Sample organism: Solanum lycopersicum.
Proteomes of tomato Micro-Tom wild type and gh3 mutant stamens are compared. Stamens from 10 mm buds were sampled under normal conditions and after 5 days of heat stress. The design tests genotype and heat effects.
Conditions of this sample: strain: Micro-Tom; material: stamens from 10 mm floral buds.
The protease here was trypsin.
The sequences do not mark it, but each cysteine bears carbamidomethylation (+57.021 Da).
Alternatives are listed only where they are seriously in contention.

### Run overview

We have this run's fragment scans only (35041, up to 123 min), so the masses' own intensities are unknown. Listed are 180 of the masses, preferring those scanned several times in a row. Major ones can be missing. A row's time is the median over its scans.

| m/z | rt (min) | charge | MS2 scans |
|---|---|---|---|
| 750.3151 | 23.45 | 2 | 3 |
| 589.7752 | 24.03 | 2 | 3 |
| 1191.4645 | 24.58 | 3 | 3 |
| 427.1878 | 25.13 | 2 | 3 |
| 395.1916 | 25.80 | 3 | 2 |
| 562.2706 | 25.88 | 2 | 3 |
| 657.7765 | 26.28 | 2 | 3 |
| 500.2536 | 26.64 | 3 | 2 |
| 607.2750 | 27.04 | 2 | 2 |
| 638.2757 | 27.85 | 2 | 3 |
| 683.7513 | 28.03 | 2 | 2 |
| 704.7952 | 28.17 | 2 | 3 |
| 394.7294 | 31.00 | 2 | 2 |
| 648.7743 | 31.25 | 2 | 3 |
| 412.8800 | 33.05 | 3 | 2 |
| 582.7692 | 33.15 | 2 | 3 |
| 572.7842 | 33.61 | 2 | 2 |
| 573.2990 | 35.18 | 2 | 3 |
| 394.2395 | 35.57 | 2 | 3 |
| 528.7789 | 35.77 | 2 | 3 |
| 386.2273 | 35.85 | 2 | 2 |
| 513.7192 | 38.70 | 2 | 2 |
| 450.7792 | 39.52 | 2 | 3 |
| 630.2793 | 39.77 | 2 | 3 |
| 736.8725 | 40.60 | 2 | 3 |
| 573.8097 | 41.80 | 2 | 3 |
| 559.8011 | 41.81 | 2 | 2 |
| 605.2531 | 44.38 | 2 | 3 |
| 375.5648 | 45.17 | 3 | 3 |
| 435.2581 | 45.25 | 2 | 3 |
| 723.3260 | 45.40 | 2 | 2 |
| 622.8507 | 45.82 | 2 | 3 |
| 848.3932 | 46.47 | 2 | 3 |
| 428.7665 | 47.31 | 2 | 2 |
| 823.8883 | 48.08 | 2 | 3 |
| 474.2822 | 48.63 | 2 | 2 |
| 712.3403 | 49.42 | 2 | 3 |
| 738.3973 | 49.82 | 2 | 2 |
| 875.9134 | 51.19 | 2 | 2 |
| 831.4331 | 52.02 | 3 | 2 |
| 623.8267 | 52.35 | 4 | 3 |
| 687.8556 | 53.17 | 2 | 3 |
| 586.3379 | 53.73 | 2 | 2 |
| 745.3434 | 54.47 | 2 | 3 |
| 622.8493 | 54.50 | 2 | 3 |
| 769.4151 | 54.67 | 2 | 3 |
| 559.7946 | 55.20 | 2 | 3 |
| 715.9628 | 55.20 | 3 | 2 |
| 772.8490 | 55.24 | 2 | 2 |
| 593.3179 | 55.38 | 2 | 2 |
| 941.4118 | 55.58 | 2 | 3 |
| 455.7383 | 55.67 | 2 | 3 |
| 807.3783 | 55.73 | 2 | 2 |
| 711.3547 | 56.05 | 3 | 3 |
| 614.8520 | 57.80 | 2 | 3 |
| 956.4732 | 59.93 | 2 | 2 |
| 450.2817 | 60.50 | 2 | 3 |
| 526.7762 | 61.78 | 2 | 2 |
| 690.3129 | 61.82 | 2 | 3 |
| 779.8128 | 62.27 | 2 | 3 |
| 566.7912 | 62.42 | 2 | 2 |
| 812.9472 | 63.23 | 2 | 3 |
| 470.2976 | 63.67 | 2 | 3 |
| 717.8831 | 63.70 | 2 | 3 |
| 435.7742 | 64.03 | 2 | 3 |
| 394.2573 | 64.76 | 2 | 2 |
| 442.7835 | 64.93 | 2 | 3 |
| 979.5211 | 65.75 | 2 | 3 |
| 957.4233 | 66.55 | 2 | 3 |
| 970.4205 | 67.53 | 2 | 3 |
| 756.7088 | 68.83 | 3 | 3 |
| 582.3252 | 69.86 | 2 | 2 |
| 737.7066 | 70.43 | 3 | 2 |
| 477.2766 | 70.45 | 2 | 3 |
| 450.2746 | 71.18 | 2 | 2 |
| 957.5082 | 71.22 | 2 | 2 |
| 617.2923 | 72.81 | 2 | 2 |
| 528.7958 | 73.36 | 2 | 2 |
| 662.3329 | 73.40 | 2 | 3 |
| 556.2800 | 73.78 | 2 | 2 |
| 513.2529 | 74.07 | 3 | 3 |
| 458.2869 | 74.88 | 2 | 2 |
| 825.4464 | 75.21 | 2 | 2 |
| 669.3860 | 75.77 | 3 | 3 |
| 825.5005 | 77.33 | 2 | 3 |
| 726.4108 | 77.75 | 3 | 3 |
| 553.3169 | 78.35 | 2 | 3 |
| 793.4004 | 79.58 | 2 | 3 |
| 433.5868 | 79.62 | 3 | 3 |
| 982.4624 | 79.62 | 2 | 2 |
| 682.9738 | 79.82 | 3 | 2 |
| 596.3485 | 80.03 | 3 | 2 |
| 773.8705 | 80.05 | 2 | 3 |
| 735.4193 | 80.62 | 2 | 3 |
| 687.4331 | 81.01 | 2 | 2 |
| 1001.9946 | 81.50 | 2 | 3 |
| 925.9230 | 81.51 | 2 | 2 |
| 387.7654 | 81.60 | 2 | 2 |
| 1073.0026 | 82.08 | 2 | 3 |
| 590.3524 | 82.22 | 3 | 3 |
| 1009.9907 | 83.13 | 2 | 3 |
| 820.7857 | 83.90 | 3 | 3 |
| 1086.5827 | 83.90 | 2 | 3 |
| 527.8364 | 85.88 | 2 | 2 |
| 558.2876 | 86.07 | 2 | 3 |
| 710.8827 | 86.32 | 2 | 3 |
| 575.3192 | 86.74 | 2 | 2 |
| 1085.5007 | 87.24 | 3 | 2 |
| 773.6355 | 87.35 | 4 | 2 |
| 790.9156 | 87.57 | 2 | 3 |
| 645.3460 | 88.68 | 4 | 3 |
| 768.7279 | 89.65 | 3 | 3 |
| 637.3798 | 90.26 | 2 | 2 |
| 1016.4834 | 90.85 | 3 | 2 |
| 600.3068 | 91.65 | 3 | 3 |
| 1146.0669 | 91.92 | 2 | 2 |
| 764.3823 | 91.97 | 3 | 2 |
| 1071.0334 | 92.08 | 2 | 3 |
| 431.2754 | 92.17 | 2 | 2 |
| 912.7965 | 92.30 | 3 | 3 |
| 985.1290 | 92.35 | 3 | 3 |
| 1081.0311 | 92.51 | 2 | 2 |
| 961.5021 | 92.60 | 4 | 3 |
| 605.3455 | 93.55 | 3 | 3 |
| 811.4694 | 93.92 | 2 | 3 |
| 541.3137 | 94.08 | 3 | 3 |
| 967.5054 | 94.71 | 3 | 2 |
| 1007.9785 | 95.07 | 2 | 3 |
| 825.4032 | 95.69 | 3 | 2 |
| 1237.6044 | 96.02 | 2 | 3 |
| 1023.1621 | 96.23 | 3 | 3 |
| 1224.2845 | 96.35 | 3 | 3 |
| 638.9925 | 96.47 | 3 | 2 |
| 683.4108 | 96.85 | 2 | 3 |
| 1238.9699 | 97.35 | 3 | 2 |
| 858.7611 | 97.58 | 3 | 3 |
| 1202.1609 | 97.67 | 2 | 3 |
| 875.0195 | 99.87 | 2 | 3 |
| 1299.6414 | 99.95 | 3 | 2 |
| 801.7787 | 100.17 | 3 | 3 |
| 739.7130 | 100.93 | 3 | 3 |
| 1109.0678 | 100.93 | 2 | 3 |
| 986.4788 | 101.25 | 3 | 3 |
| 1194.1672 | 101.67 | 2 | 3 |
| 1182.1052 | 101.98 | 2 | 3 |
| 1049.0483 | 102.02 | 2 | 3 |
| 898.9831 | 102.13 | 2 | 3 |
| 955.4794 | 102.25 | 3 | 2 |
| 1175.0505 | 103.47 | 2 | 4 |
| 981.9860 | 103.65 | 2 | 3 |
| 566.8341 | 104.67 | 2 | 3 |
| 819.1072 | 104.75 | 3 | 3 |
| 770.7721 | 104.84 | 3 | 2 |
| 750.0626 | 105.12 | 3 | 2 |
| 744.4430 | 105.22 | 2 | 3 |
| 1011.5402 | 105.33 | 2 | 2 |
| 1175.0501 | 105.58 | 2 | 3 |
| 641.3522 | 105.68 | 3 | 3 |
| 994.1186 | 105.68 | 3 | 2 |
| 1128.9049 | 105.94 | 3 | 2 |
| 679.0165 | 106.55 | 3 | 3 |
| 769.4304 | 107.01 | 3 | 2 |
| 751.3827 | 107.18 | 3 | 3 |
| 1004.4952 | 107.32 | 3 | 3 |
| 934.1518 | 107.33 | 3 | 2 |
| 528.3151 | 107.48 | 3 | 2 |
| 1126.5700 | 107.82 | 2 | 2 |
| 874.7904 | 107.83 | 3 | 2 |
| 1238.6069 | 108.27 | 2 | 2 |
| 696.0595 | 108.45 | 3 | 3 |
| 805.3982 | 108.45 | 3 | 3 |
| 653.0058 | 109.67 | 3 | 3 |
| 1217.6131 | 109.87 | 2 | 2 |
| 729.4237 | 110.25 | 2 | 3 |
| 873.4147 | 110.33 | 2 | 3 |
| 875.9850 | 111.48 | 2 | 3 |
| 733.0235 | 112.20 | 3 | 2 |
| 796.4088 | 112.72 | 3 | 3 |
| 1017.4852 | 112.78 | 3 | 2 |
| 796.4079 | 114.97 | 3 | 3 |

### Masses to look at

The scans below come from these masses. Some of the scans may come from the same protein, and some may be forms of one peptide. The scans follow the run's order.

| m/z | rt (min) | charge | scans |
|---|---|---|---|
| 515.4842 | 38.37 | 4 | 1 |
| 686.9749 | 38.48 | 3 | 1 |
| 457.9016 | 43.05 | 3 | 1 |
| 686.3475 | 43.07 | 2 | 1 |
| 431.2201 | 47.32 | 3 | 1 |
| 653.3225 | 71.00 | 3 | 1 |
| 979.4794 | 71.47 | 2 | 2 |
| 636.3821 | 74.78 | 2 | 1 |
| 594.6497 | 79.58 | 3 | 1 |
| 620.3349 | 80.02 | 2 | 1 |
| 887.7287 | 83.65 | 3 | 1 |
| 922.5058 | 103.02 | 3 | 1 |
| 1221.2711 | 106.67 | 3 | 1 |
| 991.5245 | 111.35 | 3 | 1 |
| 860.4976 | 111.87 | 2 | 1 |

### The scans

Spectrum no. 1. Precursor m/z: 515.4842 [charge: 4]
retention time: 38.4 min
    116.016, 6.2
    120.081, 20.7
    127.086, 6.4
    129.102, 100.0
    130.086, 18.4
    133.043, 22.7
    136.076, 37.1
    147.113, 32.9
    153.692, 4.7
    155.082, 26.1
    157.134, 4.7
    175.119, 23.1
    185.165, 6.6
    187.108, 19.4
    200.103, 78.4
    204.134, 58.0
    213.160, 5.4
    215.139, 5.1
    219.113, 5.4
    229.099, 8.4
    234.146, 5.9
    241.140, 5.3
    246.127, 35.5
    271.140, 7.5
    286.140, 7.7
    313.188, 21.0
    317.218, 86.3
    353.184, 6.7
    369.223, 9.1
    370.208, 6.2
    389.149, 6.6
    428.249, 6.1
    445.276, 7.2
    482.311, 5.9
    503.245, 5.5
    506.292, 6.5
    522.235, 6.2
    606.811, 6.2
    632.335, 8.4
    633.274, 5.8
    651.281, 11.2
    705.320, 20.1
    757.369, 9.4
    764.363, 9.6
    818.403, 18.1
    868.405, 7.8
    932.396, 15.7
Peak annotations:
y1-H2O: 129.102
y1-NH3: 130.086
a1: 133.043
Imm-Y: 136.076
y1: 147.113
y2: 234.146
a2: 246.127
b3: 389.149
int(KLEG): 428.249
y13³⁺: 503.245
y5: 522.235
y6-H2O: 633.274
y6: 651.281
y7: 764.363
First choice: CLDYKNEDEKLEGCASK (90%)

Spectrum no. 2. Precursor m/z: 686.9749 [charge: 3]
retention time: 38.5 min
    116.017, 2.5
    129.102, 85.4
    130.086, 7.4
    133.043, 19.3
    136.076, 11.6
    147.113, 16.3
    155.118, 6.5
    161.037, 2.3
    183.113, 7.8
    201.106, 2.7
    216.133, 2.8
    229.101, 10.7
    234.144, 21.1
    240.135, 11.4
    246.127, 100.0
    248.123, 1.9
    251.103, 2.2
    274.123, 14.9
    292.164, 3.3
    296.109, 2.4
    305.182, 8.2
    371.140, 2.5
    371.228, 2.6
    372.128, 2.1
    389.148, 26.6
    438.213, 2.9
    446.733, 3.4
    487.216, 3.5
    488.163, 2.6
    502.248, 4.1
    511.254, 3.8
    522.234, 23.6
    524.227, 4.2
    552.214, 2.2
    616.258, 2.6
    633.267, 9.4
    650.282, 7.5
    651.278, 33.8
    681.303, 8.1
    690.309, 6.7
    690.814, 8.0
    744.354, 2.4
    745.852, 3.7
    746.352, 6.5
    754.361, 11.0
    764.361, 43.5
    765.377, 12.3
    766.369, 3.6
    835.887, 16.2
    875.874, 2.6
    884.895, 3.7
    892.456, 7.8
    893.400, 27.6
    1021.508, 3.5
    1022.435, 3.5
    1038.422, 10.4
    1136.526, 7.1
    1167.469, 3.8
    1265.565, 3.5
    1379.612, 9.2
The same neutral mass as scan 1, at another charge and at about the same time. The peaks in common include that scan's b3, y1, y2, y5, y6 and y7.
Peak annotations:
y1-H2O: 129.102
y1-NH3: 130.086
a1: 133.043
Imm-Y: 136.076
y1: 147.113
y2-H2O: 216.133
y2: 234.144
a2: 246.127
b2: 274.123
int(YK): 292.164
y3: 305.182
b3-H2O: 371.140
int(EKL): 371.228
b3: 389.148
y8-NH3²⁺: 438.213
y8²⁺: 446.733
int(KNED): 487.216
int(NEDE): 488.163
y9-H2O²⁺: 502.248
y9²⁺: 511.254
y5: 522.234
b4: 552.214
y6-H2O: 633.267
y6: 651.278
precursor-NH3³⁺: 681.303
y12²⁺: 690.309
y12²⁺ iso1: 690.814
y13-NH3²⁺: 745.852
y7-H2O: 746.352
y13²⁺: 754.361
y7: 764.361
y14²⁺: 835.887
y15-NH3²⁺: 884.895
y8: 892.456
y15²⁺: 893.400
y9: 1021.508
b8: 1038.422
y10: 1136.526
b9: 1167.469
y11: 1265.565
y12: 1379.612
First choice: CLDYKNEDEKLEGCASK (99%)

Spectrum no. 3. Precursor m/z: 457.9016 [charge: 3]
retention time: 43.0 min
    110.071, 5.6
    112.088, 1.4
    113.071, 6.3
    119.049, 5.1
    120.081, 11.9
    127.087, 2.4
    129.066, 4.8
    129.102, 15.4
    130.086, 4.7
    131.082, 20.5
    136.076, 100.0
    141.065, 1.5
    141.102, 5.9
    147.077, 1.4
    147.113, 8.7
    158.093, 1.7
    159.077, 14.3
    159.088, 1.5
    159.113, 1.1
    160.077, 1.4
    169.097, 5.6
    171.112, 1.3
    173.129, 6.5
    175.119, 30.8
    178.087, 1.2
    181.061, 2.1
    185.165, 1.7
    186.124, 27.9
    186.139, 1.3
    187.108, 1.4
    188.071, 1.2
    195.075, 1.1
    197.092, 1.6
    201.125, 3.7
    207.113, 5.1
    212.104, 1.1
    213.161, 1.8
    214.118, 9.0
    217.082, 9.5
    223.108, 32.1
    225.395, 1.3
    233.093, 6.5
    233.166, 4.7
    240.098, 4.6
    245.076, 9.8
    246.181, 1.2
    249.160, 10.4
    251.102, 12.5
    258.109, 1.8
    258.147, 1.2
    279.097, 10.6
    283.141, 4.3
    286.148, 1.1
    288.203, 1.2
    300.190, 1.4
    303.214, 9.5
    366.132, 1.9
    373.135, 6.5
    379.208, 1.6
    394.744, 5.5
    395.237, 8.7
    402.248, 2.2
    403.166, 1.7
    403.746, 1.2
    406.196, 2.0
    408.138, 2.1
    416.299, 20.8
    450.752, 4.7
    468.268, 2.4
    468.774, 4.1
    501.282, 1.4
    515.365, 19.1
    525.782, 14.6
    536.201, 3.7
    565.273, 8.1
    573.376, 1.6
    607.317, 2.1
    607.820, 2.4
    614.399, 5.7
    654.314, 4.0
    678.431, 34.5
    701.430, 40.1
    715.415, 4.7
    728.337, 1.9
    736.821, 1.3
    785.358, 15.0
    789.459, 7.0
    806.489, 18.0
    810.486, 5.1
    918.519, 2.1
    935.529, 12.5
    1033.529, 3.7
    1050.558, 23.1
Peak annotations:
Imm-R-NH3: 112.088
a2: 131.082
Imm-Y: 136.076
b2-H2O: 141.065
y1-NH3: 158.093
b2: 159.077
y1: 175.119
int(VL-CO): 185.165
int(VL): 213.161
int(DE-CO): 217.082
int(SY-CO): 223.108
int(SY-H2O): 233.093
int(EQ-H2O): 240.098
int(DE): 245.076
int(SY): 251.102
int(EQ): 258.109
int(YD): 279.097
y2: 303.214
int(SYD): 366.132
int(DEQ): 373.135
y6-NH3²⁺: 395.237
y6²⁺: 403.746
int(YDE): 408.138
y3: 416.299
y7²⁺: 468.268
y4: 515.365
y8²⁺: 525.782
int(YDEQ): 536.201
y9²⁺: 607.317
y9²⁺ iso1: 607.820
y5: 678.431
y6-NH3: 789.459
y6: 806.489
y7: 935.529
y8-NH3: 1033.529
y8: 1050.558
First choice: ASYDEQYVLKR (99%)

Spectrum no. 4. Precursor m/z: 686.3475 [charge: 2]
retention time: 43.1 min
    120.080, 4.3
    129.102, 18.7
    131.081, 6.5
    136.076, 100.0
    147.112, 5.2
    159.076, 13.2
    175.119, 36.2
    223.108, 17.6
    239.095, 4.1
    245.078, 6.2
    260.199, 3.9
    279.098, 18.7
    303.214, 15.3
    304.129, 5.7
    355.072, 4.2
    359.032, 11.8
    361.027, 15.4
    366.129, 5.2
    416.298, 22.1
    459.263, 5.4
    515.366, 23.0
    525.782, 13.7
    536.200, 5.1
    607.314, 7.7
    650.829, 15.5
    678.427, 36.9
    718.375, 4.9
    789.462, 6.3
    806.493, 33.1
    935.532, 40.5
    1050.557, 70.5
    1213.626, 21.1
The same neutral mass as scan 3, in a different charge state and at about the same time. The peaks in common include scan 3's y3, y4, y5, y6, y7, y8, y8²⁺ and y9²⁺.
Peak annotations:
a2: 131.081
Imm-Y: 136.076
b2: 159.076
y1: 175.119
int(DE): 245.078
int(YD): 279.098
y2: 303.214
b3-H2O: 304.129
int(SYD): 366.129
y3: 416.298
y7-H2O²⁺: 459.263
y4: 515.366
y8²⁺: 525.782
int(YDEQ): 536.200
y9²⁺: 607.314
y10²⁺: 650.829
y5: 678.427
y6-NH3: 789.462
y6: 806.493
y7: 935.532
y8: 1050.557
y9: 1213.626
First choice: ASYDEQYVLKR (99%)

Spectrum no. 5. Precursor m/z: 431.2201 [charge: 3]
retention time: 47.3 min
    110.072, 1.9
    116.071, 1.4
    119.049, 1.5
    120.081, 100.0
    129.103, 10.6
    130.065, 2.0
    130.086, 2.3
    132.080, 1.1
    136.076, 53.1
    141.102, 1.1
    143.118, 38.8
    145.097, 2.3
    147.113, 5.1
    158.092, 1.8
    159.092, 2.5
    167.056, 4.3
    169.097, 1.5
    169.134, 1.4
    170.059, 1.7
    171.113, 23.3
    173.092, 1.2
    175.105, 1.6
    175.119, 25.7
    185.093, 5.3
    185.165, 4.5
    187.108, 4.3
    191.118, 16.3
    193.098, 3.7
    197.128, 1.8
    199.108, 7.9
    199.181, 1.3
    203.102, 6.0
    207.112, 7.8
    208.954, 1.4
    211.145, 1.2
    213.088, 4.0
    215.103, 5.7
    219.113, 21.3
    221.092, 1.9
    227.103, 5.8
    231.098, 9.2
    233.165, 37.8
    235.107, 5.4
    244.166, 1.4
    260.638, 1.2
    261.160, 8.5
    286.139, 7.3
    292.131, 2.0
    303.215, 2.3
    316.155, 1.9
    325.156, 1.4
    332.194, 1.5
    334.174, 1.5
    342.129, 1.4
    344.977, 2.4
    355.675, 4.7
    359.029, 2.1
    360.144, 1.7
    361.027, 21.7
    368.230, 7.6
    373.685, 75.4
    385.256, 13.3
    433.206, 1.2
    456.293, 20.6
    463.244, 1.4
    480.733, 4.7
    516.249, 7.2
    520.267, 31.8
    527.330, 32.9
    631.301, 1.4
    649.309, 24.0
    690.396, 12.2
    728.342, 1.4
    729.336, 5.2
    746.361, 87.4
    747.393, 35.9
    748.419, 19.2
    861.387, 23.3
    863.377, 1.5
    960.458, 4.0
Peak annotations:
Imm-F: 120.081
int(AV-CO): 143.118
y1-NH3: 158.092
int(AV): 171.113
y1: 175.119
int(DP-CO): 185.093
int(VD-CO): 187.108
int(FA-CO): 191.118
int(PE-CO): 199.108
int(DP): 213.088
int(VD): 215.103
int(FA): 219.113
int(PE): 227.103
a2: 233.165
y4²⁺: 260.638
b2: 261.160
int(AVD): 286.139
y2: 303.215
y5-H2O²⁺: 316.155
y5²⁺: 325.156
b3: 332.194
int(DPE): 342.129
y6²⁺: 373.685
int(FAVD): 433.206
y3: 463.244
y8²⁺: 480.733
y9²⁺: 516.249
y4: 520.267
y5-H2O: 631.301
y5: 649.309
y6-H2O: 728.342
y6-NH3: 729.336
y6: 746.361
y7: 861.387
y8: 960.458
First choice: LFAVDPEGCKR (99%)

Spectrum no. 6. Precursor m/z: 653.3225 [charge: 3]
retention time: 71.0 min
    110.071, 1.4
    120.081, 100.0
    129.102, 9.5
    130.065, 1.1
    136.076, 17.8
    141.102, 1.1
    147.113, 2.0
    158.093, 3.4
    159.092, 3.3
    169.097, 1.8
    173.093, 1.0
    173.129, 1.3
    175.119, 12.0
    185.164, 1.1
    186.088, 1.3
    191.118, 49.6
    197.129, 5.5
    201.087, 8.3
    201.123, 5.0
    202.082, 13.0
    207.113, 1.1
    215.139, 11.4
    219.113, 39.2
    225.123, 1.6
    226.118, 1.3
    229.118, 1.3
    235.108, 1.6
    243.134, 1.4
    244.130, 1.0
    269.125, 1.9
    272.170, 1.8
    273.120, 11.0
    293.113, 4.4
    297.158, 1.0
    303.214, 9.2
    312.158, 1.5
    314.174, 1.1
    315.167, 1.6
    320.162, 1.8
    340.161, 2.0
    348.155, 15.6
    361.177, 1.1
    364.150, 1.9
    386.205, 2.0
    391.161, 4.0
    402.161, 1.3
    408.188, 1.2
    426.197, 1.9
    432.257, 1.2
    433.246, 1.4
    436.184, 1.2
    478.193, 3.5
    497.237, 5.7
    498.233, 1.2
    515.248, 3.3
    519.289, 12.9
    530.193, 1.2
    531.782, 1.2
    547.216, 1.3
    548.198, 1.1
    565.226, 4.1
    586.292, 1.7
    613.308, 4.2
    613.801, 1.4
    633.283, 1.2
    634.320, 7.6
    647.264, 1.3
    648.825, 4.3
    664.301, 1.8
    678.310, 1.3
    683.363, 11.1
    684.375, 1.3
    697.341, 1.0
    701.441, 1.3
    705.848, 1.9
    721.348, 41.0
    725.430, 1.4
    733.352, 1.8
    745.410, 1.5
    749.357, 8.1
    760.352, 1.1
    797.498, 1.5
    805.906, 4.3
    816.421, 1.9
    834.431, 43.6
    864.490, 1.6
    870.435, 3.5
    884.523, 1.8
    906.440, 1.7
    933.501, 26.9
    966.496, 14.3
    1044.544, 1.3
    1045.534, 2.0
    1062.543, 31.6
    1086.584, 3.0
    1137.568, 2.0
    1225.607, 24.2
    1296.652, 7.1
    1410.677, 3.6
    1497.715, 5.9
Peak annotations:
Imm-F: 120.081
Imm-Y: 136.076
y1-NH3: 158.093
int(AE-CO): 173.093
int(IS-CO): 173.129
y1: 175.119
int(NA): 186.088
a2: 191.118
int(AE): 201.087
int(IS): 201.123
int(SN): 202.082
int(AY-CO): 207.113
int(EI-CO): 215.139
b2: 219.113
int(EI-H2O): 225.123
int(EV): 229.118
int(AY): 235.108
int(EI): 243.134
int(SNA): 273.120
int(YE): 293.113
int(ISN-H2O): 297.158
y2: 303.214
int(AEI): 314.174
int(ISN): 315.167
a3: 320.162
b3: 348.155
y6²⁺: 361.177
int(AYE): 364.150
int(ISNA): 386.205
y3: 432.257
int(SNAY): 436.184
int(NAYE): 478.193
y4: 519.289
y10²⁺: 613.308
y5: 634.320
y11²⁺: 648.825
y12²⁺: 705.848
y6: 721.348
b7: 733.352
y13²⁺: 749.357
y14²⁺: 805.906
y7-H2O: 816.421
y7: 834.431
y15²⁺: 870.435
y8: 933.501
y9: 1062.543
y10: 1225.607
y11: 1296.652
y12: 1410.677
y13: 1497.715
First choice: FAEISNAYEVISDSEKR (99%)

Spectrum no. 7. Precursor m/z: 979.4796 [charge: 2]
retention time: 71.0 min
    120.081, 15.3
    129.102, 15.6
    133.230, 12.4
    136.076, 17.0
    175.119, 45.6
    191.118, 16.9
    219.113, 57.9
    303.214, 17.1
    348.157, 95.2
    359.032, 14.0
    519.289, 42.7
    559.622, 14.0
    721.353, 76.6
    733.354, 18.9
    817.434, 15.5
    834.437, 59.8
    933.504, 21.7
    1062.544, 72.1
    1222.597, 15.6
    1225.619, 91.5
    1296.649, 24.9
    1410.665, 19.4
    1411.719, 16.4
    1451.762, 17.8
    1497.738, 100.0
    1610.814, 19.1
Same neutral mass as scan 6, at another charge and at about the same time. Recurring here: scan 6's y4, y6, y7, y8, y9, y10, y11 and y13.
Peak annotations:
Imm-F: 120.081
Imm-Y: 136.076
y1: 175.119
a2: 191.118
b2: 219.113
y2: 303.214
b3: 348.157
y4: 519.289
y6: 721.353
b7: 733.354
y7: 834.437
y8: 933.504
y9: 1062.544
y10: 1225.619
y11: 1296.649
y13: 1497.738
y14: 1610.814
First choice: FAEISNAYEVISDSEKR (99%)

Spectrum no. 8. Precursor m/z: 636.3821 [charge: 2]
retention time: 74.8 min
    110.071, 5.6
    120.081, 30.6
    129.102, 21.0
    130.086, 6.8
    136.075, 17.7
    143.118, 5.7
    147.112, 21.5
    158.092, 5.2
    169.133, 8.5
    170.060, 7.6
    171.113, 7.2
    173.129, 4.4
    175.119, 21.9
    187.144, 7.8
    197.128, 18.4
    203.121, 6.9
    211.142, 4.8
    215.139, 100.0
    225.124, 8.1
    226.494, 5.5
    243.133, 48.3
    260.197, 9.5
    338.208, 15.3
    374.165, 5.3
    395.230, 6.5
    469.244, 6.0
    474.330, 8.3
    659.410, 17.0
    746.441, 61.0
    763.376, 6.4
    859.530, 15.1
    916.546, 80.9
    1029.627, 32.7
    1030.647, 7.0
Peak annotations:
y1-H2O: 129.102
y1-NH3: 130.086
int(IG-CO): 143.118
y1: 147.112
int(IG): 171.113
a2: 215.139
b2-H2O: 225.124
b2: 243.133
y2: 260.197
b3-H2O: 338.208
int(SGQT): 374.165
b4-H2O: 395.230
y4: 474.330
y6: 659.410
y7: 746.441
y8: 859.530
y9: 916.546
y10: 1029.627
First choice: EIIGLSGQTLLK (99%)

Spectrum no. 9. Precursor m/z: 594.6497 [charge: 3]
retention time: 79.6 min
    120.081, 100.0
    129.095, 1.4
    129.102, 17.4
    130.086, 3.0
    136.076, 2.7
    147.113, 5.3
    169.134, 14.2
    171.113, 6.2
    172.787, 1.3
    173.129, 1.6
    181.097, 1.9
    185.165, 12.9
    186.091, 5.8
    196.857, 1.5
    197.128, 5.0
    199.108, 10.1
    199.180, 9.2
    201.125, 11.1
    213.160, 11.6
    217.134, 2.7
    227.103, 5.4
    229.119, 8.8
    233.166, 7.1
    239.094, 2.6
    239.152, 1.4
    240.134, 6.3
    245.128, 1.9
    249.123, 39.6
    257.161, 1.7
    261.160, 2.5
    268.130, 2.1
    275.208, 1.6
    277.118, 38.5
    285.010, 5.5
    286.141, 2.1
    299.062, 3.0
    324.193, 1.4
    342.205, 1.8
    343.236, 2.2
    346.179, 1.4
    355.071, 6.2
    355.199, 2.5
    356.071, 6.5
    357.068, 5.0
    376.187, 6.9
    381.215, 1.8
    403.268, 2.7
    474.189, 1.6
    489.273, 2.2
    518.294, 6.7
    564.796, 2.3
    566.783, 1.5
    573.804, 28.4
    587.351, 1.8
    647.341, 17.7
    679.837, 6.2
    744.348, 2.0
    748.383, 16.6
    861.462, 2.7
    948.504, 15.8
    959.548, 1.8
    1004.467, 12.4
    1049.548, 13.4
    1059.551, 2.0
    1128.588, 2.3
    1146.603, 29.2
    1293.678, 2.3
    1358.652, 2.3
Peak annotations:
Imm-F: 120.081
y1-H2O: 129.102
y1-NH3: 130.086
y1: 147.113
int(PT-CO): 171.113
int(SL-CO): 173.129
int(PT-H2O): 181.097
int(VL-CO): 185.165
int(PT): 199.108
int(SL): 201.125
int(VL): 213.160
int(FP-CO): 217.134
int(EV): 229.119
int(LF-CO): 233.166
int(FP): 245.128
a2: 249.123
int(QK): 257.161
int(LF): 261.160
int(PTS-H2O): 268.130
y2: 275.208
b2: 277.118
int(PTS): 286.141
int(EVL-H2O): 324.193
int(EVL): 342.205
int(FPT): 346.179
b3: 376.187
y3: 403.268
b4: 489.273
y4: 518.294
y10-H2O²⁺: 564.796
y10²⁺: 573.804
y5: 647.341
y6: 748.383
y7: 861.462
y8: 948.504
y9: 1049.548
y10-H2O: 1128.588
y10: 1146.603
y11: 1293.678
First choice: FEVLFPTSLTEDQKK (99%)

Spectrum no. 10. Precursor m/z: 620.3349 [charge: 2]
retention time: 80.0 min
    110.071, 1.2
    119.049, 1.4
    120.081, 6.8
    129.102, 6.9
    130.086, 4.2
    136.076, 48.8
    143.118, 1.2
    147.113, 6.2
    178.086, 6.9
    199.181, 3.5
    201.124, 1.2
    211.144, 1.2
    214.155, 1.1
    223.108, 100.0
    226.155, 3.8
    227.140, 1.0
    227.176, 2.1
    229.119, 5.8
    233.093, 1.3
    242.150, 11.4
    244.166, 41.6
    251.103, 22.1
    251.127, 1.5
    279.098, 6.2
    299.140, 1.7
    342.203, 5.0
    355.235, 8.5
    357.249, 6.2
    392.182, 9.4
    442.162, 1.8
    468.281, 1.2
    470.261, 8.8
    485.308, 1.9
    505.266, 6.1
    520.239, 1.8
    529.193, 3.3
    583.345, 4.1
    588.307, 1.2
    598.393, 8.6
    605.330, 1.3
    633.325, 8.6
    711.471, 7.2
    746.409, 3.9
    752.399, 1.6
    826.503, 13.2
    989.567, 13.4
Peak annotations:
y1-H2O: 129.102
y1-NH3: 130.086
Imm-Y: 136.076
y1: 147.113
int(IL-CO): 199.181
int(DI-CO): 201.124
int(IP): 211.144
int(LQ-CO): 214.155
a2: 223.108
y2-H2O: 226.155
y2-NH3: 227.140
int(IL): 227.176
int(DI): 229.119
b2-H2O: 233.093
int(LQ): 242.150
y2: 244.166
b2: 251.103
int(YD): 279.098
int(DIL): 342.203
int(ILQ): 355.235
y3: 357.249
int(YDI): 392.182
int(YYD): 442.162
y4-NH3: 468.281
int(DILQ): 470.261
y4: 485.308
int(YDIL): 505.266
b4: 529.193
y5: 598.393
y6: 711.471
y7: 826.503
y8: 989.567
First choice: SYYDILQIPK (99%)

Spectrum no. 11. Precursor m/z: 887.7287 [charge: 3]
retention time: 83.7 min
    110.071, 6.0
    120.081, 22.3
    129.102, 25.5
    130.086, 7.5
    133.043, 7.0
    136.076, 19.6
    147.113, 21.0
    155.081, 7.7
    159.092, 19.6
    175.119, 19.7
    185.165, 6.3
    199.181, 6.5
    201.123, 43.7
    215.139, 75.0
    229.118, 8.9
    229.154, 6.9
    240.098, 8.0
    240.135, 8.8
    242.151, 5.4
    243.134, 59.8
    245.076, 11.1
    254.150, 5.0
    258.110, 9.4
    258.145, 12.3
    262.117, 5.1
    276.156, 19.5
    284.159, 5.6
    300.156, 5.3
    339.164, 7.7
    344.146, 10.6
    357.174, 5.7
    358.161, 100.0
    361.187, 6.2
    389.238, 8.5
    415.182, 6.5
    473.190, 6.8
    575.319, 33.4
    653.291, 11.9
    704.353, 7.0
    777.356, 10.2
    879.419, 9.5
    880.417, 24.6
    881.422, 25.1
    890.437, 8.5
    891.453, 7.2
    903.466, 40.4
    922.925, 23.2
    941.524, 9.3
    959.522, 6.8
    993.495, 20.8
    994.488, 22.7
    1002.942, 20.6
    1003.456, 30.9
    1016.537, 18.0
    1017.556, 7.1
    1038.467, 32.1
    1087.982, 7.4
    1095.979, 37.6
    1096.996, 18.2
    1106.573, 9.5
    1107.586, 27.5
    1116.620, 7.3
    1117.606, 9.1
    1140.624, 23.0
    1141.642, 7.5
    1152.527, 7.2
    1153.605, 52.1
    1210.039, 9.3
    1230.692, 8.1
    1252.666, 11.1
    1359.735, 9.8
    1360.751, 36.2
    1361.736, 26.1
Peak annotations:
Imm-H: 110.071
y1-H2O: 129.102
y1-NH3: 130.086
Imm-C(cam): 133.043
y1: 147.113
Imm-W: 159.092
int(DI-CO): 201.123
a2: 215.139
int(DI): 229.118
b2: 243.134
int(ED): 245.076
y2-H2O: 258.145
y2: 276.156
int(IDA): 300.156
int(DID): 344.146
b3: 358.161
y3: 389.238
int(DIDA): 415.182
int(EDID): 473.190
y4: 575.319
y5: 704.353
y14²⁺: 879.419
y7: 903.466
y15²⁺: 922.925
y16²⁺: 1002.942
y8: 1016.537
y17²⁺: 1038.467
y18²⁺: 1095.979
y19²⁺: 1152.527
y9: 1153.605
y20²⁺: 1210.039
y10: 1252.666
First choice: LEDIDACSSECEVHIAQEWLEK (99%)
Further peaks fit a co-eluting peptide: EQVFSTYSDNQPGVLIQVYEGER [z=3] - y1 175.119, b2 258.110, b3 357.174, y5 653.291, y7 880.417, y8 993.495, y12 1359.735

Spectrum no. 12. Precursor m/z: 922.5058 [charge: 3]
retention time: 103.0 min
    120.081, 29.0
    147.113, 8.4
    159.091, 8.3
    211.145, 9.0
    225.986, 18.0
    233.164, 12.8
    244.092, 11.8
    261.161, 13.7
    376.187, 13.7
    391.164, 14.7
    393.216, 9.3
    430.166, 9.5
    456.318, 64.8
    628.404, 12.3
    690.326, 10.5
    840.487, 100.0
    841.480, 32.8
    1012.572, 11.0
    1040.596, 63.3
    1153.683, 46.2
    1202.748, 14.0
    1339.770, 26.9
Peak annotations: none
First choice: no confident match

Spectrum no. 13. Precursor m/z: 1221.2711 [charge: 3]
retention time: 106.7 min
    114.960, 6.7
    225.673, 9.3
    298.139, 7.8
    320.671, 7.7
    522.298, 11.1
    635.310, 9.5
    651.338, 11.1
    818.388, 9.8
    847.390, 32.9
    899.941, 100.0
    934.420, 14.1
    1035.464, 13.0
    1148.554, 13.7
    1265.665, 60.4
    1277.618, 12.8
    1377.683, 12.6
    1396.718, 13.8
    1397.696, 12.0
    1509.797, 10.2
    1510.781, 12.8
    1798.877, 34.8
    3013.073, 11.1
Peak annotations: none
First choice: not identified

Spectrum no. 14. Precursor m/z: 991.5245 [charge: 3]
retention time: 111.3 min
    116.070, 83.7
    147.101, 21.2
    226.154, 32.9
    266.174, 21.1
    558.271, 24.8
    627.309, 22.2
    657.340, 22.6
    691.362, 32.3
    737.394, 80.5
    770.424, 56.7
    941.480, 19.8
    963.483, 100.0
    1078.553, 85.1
Peak annotations:
y1: 116.070
int(PK): 226.154
b5: 558.271
y5: 627.309
b6: 657.340
y6-H2O: 737.394
b7: 770.424
y8-H2O: 963.483
y9: 1078.553
First choice: LGCQVVLSPELQGMVVAIPEPKPWDIP (60%)

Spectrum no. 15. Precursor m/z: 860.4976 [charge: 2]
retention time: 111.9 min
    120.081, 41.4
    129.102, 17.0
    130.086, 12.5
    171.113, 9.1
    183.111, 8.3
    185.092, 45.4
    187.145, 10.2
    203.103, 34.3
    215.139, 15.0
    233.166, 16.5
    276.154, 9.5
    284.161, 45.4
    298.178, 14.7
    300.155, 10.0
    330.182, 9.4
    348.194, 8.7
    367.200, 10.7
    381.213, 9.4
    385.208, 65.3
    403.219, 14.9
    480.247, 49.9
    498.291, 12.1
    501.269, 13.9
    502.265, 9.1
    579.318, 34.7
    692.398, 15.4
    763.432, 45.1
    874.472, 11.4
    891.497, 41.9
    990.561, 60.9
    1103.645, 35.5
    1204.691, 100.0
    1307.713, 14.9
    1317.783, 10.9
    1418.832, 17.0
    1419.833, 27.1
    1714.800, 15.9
Peak annotations:
Imm-F: 120.081
y1-H2O: 129.102
y1-NH3: 130.086
b2-H2O: 185.092
int(TI-CO): 187.145
b2: 203.103
int(TI): 215.139
y2: 276.154
b3-H2O: 284.161
b4-H2O: 385.208
b4: 403.219
y4: 480.247
b5-H2O: 498.291
y5: 579.318
y6: 692.398
y7: 763.432
y8-NH3: 874.472
y8: 891.497
y9: 990.561
y10: 1103.645
y11: 1204.691
y12: 1317.783
y13: 1418.832
y13 iso1: 1419.833
First choice: TTVTITLVQALVGFEK (99%)

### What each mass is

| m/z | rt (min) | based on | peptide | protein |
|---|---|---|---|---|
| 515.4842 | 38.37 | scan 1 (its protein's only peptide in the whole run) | CLDYKNEDEKLEGCASK | Protein TAP1-like (Q9XG51) (rests on one peptide) |
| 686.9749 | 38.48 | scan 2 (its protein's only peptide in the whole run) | CLDYKNEDEKLEGCASK | Protein TAP1-like (Q9XG51) (rests on one peptide) |
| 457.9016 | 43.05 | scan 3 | ASYDEQYVLKR | 2Fe-2S ferredoxin-type domain-containing protein (A0A3Q7H4M5) |
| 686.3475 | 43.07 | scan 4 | ASYDEQYVLKR | 2Fe-2S ferredoxin-type domain-containing protein (A0A3Q7H4M5) |
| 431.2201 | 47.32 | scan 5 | LFAVDPEGCKR | 2Fe-2S ferredoxin-type domain-containing protein (A0A3Q7H4M5) |
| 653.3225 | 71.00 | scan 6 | FAEISNAYEVISDSEKR | DnaJ protein ERDJ3B (A0A3Q7F107) |
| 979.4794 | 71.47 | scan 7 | FAEISNAYEVISDSEKR | DnaJ protein ERDJ3B (A0A3Q7F107) |
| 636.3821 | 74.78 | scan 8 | EIIGLSGQTLLK | 2Fe-2S ferredoxin-type domain-containing protein (A0A3Q7H4M5) |
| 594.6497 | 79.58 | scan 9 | FEVLFPTSLTEDQKK | DnaJ protein ERDJ3B (A0A3Q7F107) |
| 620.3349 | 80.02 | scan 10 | SYYDILQIPK | DnaJ protein ERDJ3B (A0A3Q7F107) |
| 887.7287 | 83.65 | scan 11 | LEDIDACSSECEVHIAQEWLEK | 2Fe-2S ferredoxin-type domain-containing protein (A0A3Q7H4M5) |
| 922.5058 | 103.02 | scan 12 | unlabelled | - |
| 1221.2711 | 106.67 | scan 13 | unlabelled | - |
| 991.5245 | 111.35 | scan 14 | LGCQVVLSPELQGMVVAIPEPKPWDIP (uncertain) | 2Fe-2S ferredoxin-type domain-containing protein (A0A3Q7H4M5), if the peptide is right |
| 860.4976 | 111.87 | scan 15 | TTVTITLVQALVGFEK | DnaJ protein ERDJ3B (A0A3Q7F107) |

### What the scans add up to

- Scans 3, 4, 5, 8 and 11: 4 peptides of 2Fe-2S ferredoxin-type domain-containing protein (LOC101258765, A0A3Q7H4M5). These scans cover residues 46-68, 83-104 and 108-118 of its 157 residues. Scan 14 may belong here too.
- Scans 6, 7, 9, 10 and 15: 4 peptides of DnaJ protein ERDJ3B (LOC101246562, A0A3Q7F107). These scans cover residues 27-36, 69-85, 263-278 and 324-338 of its 345 residues.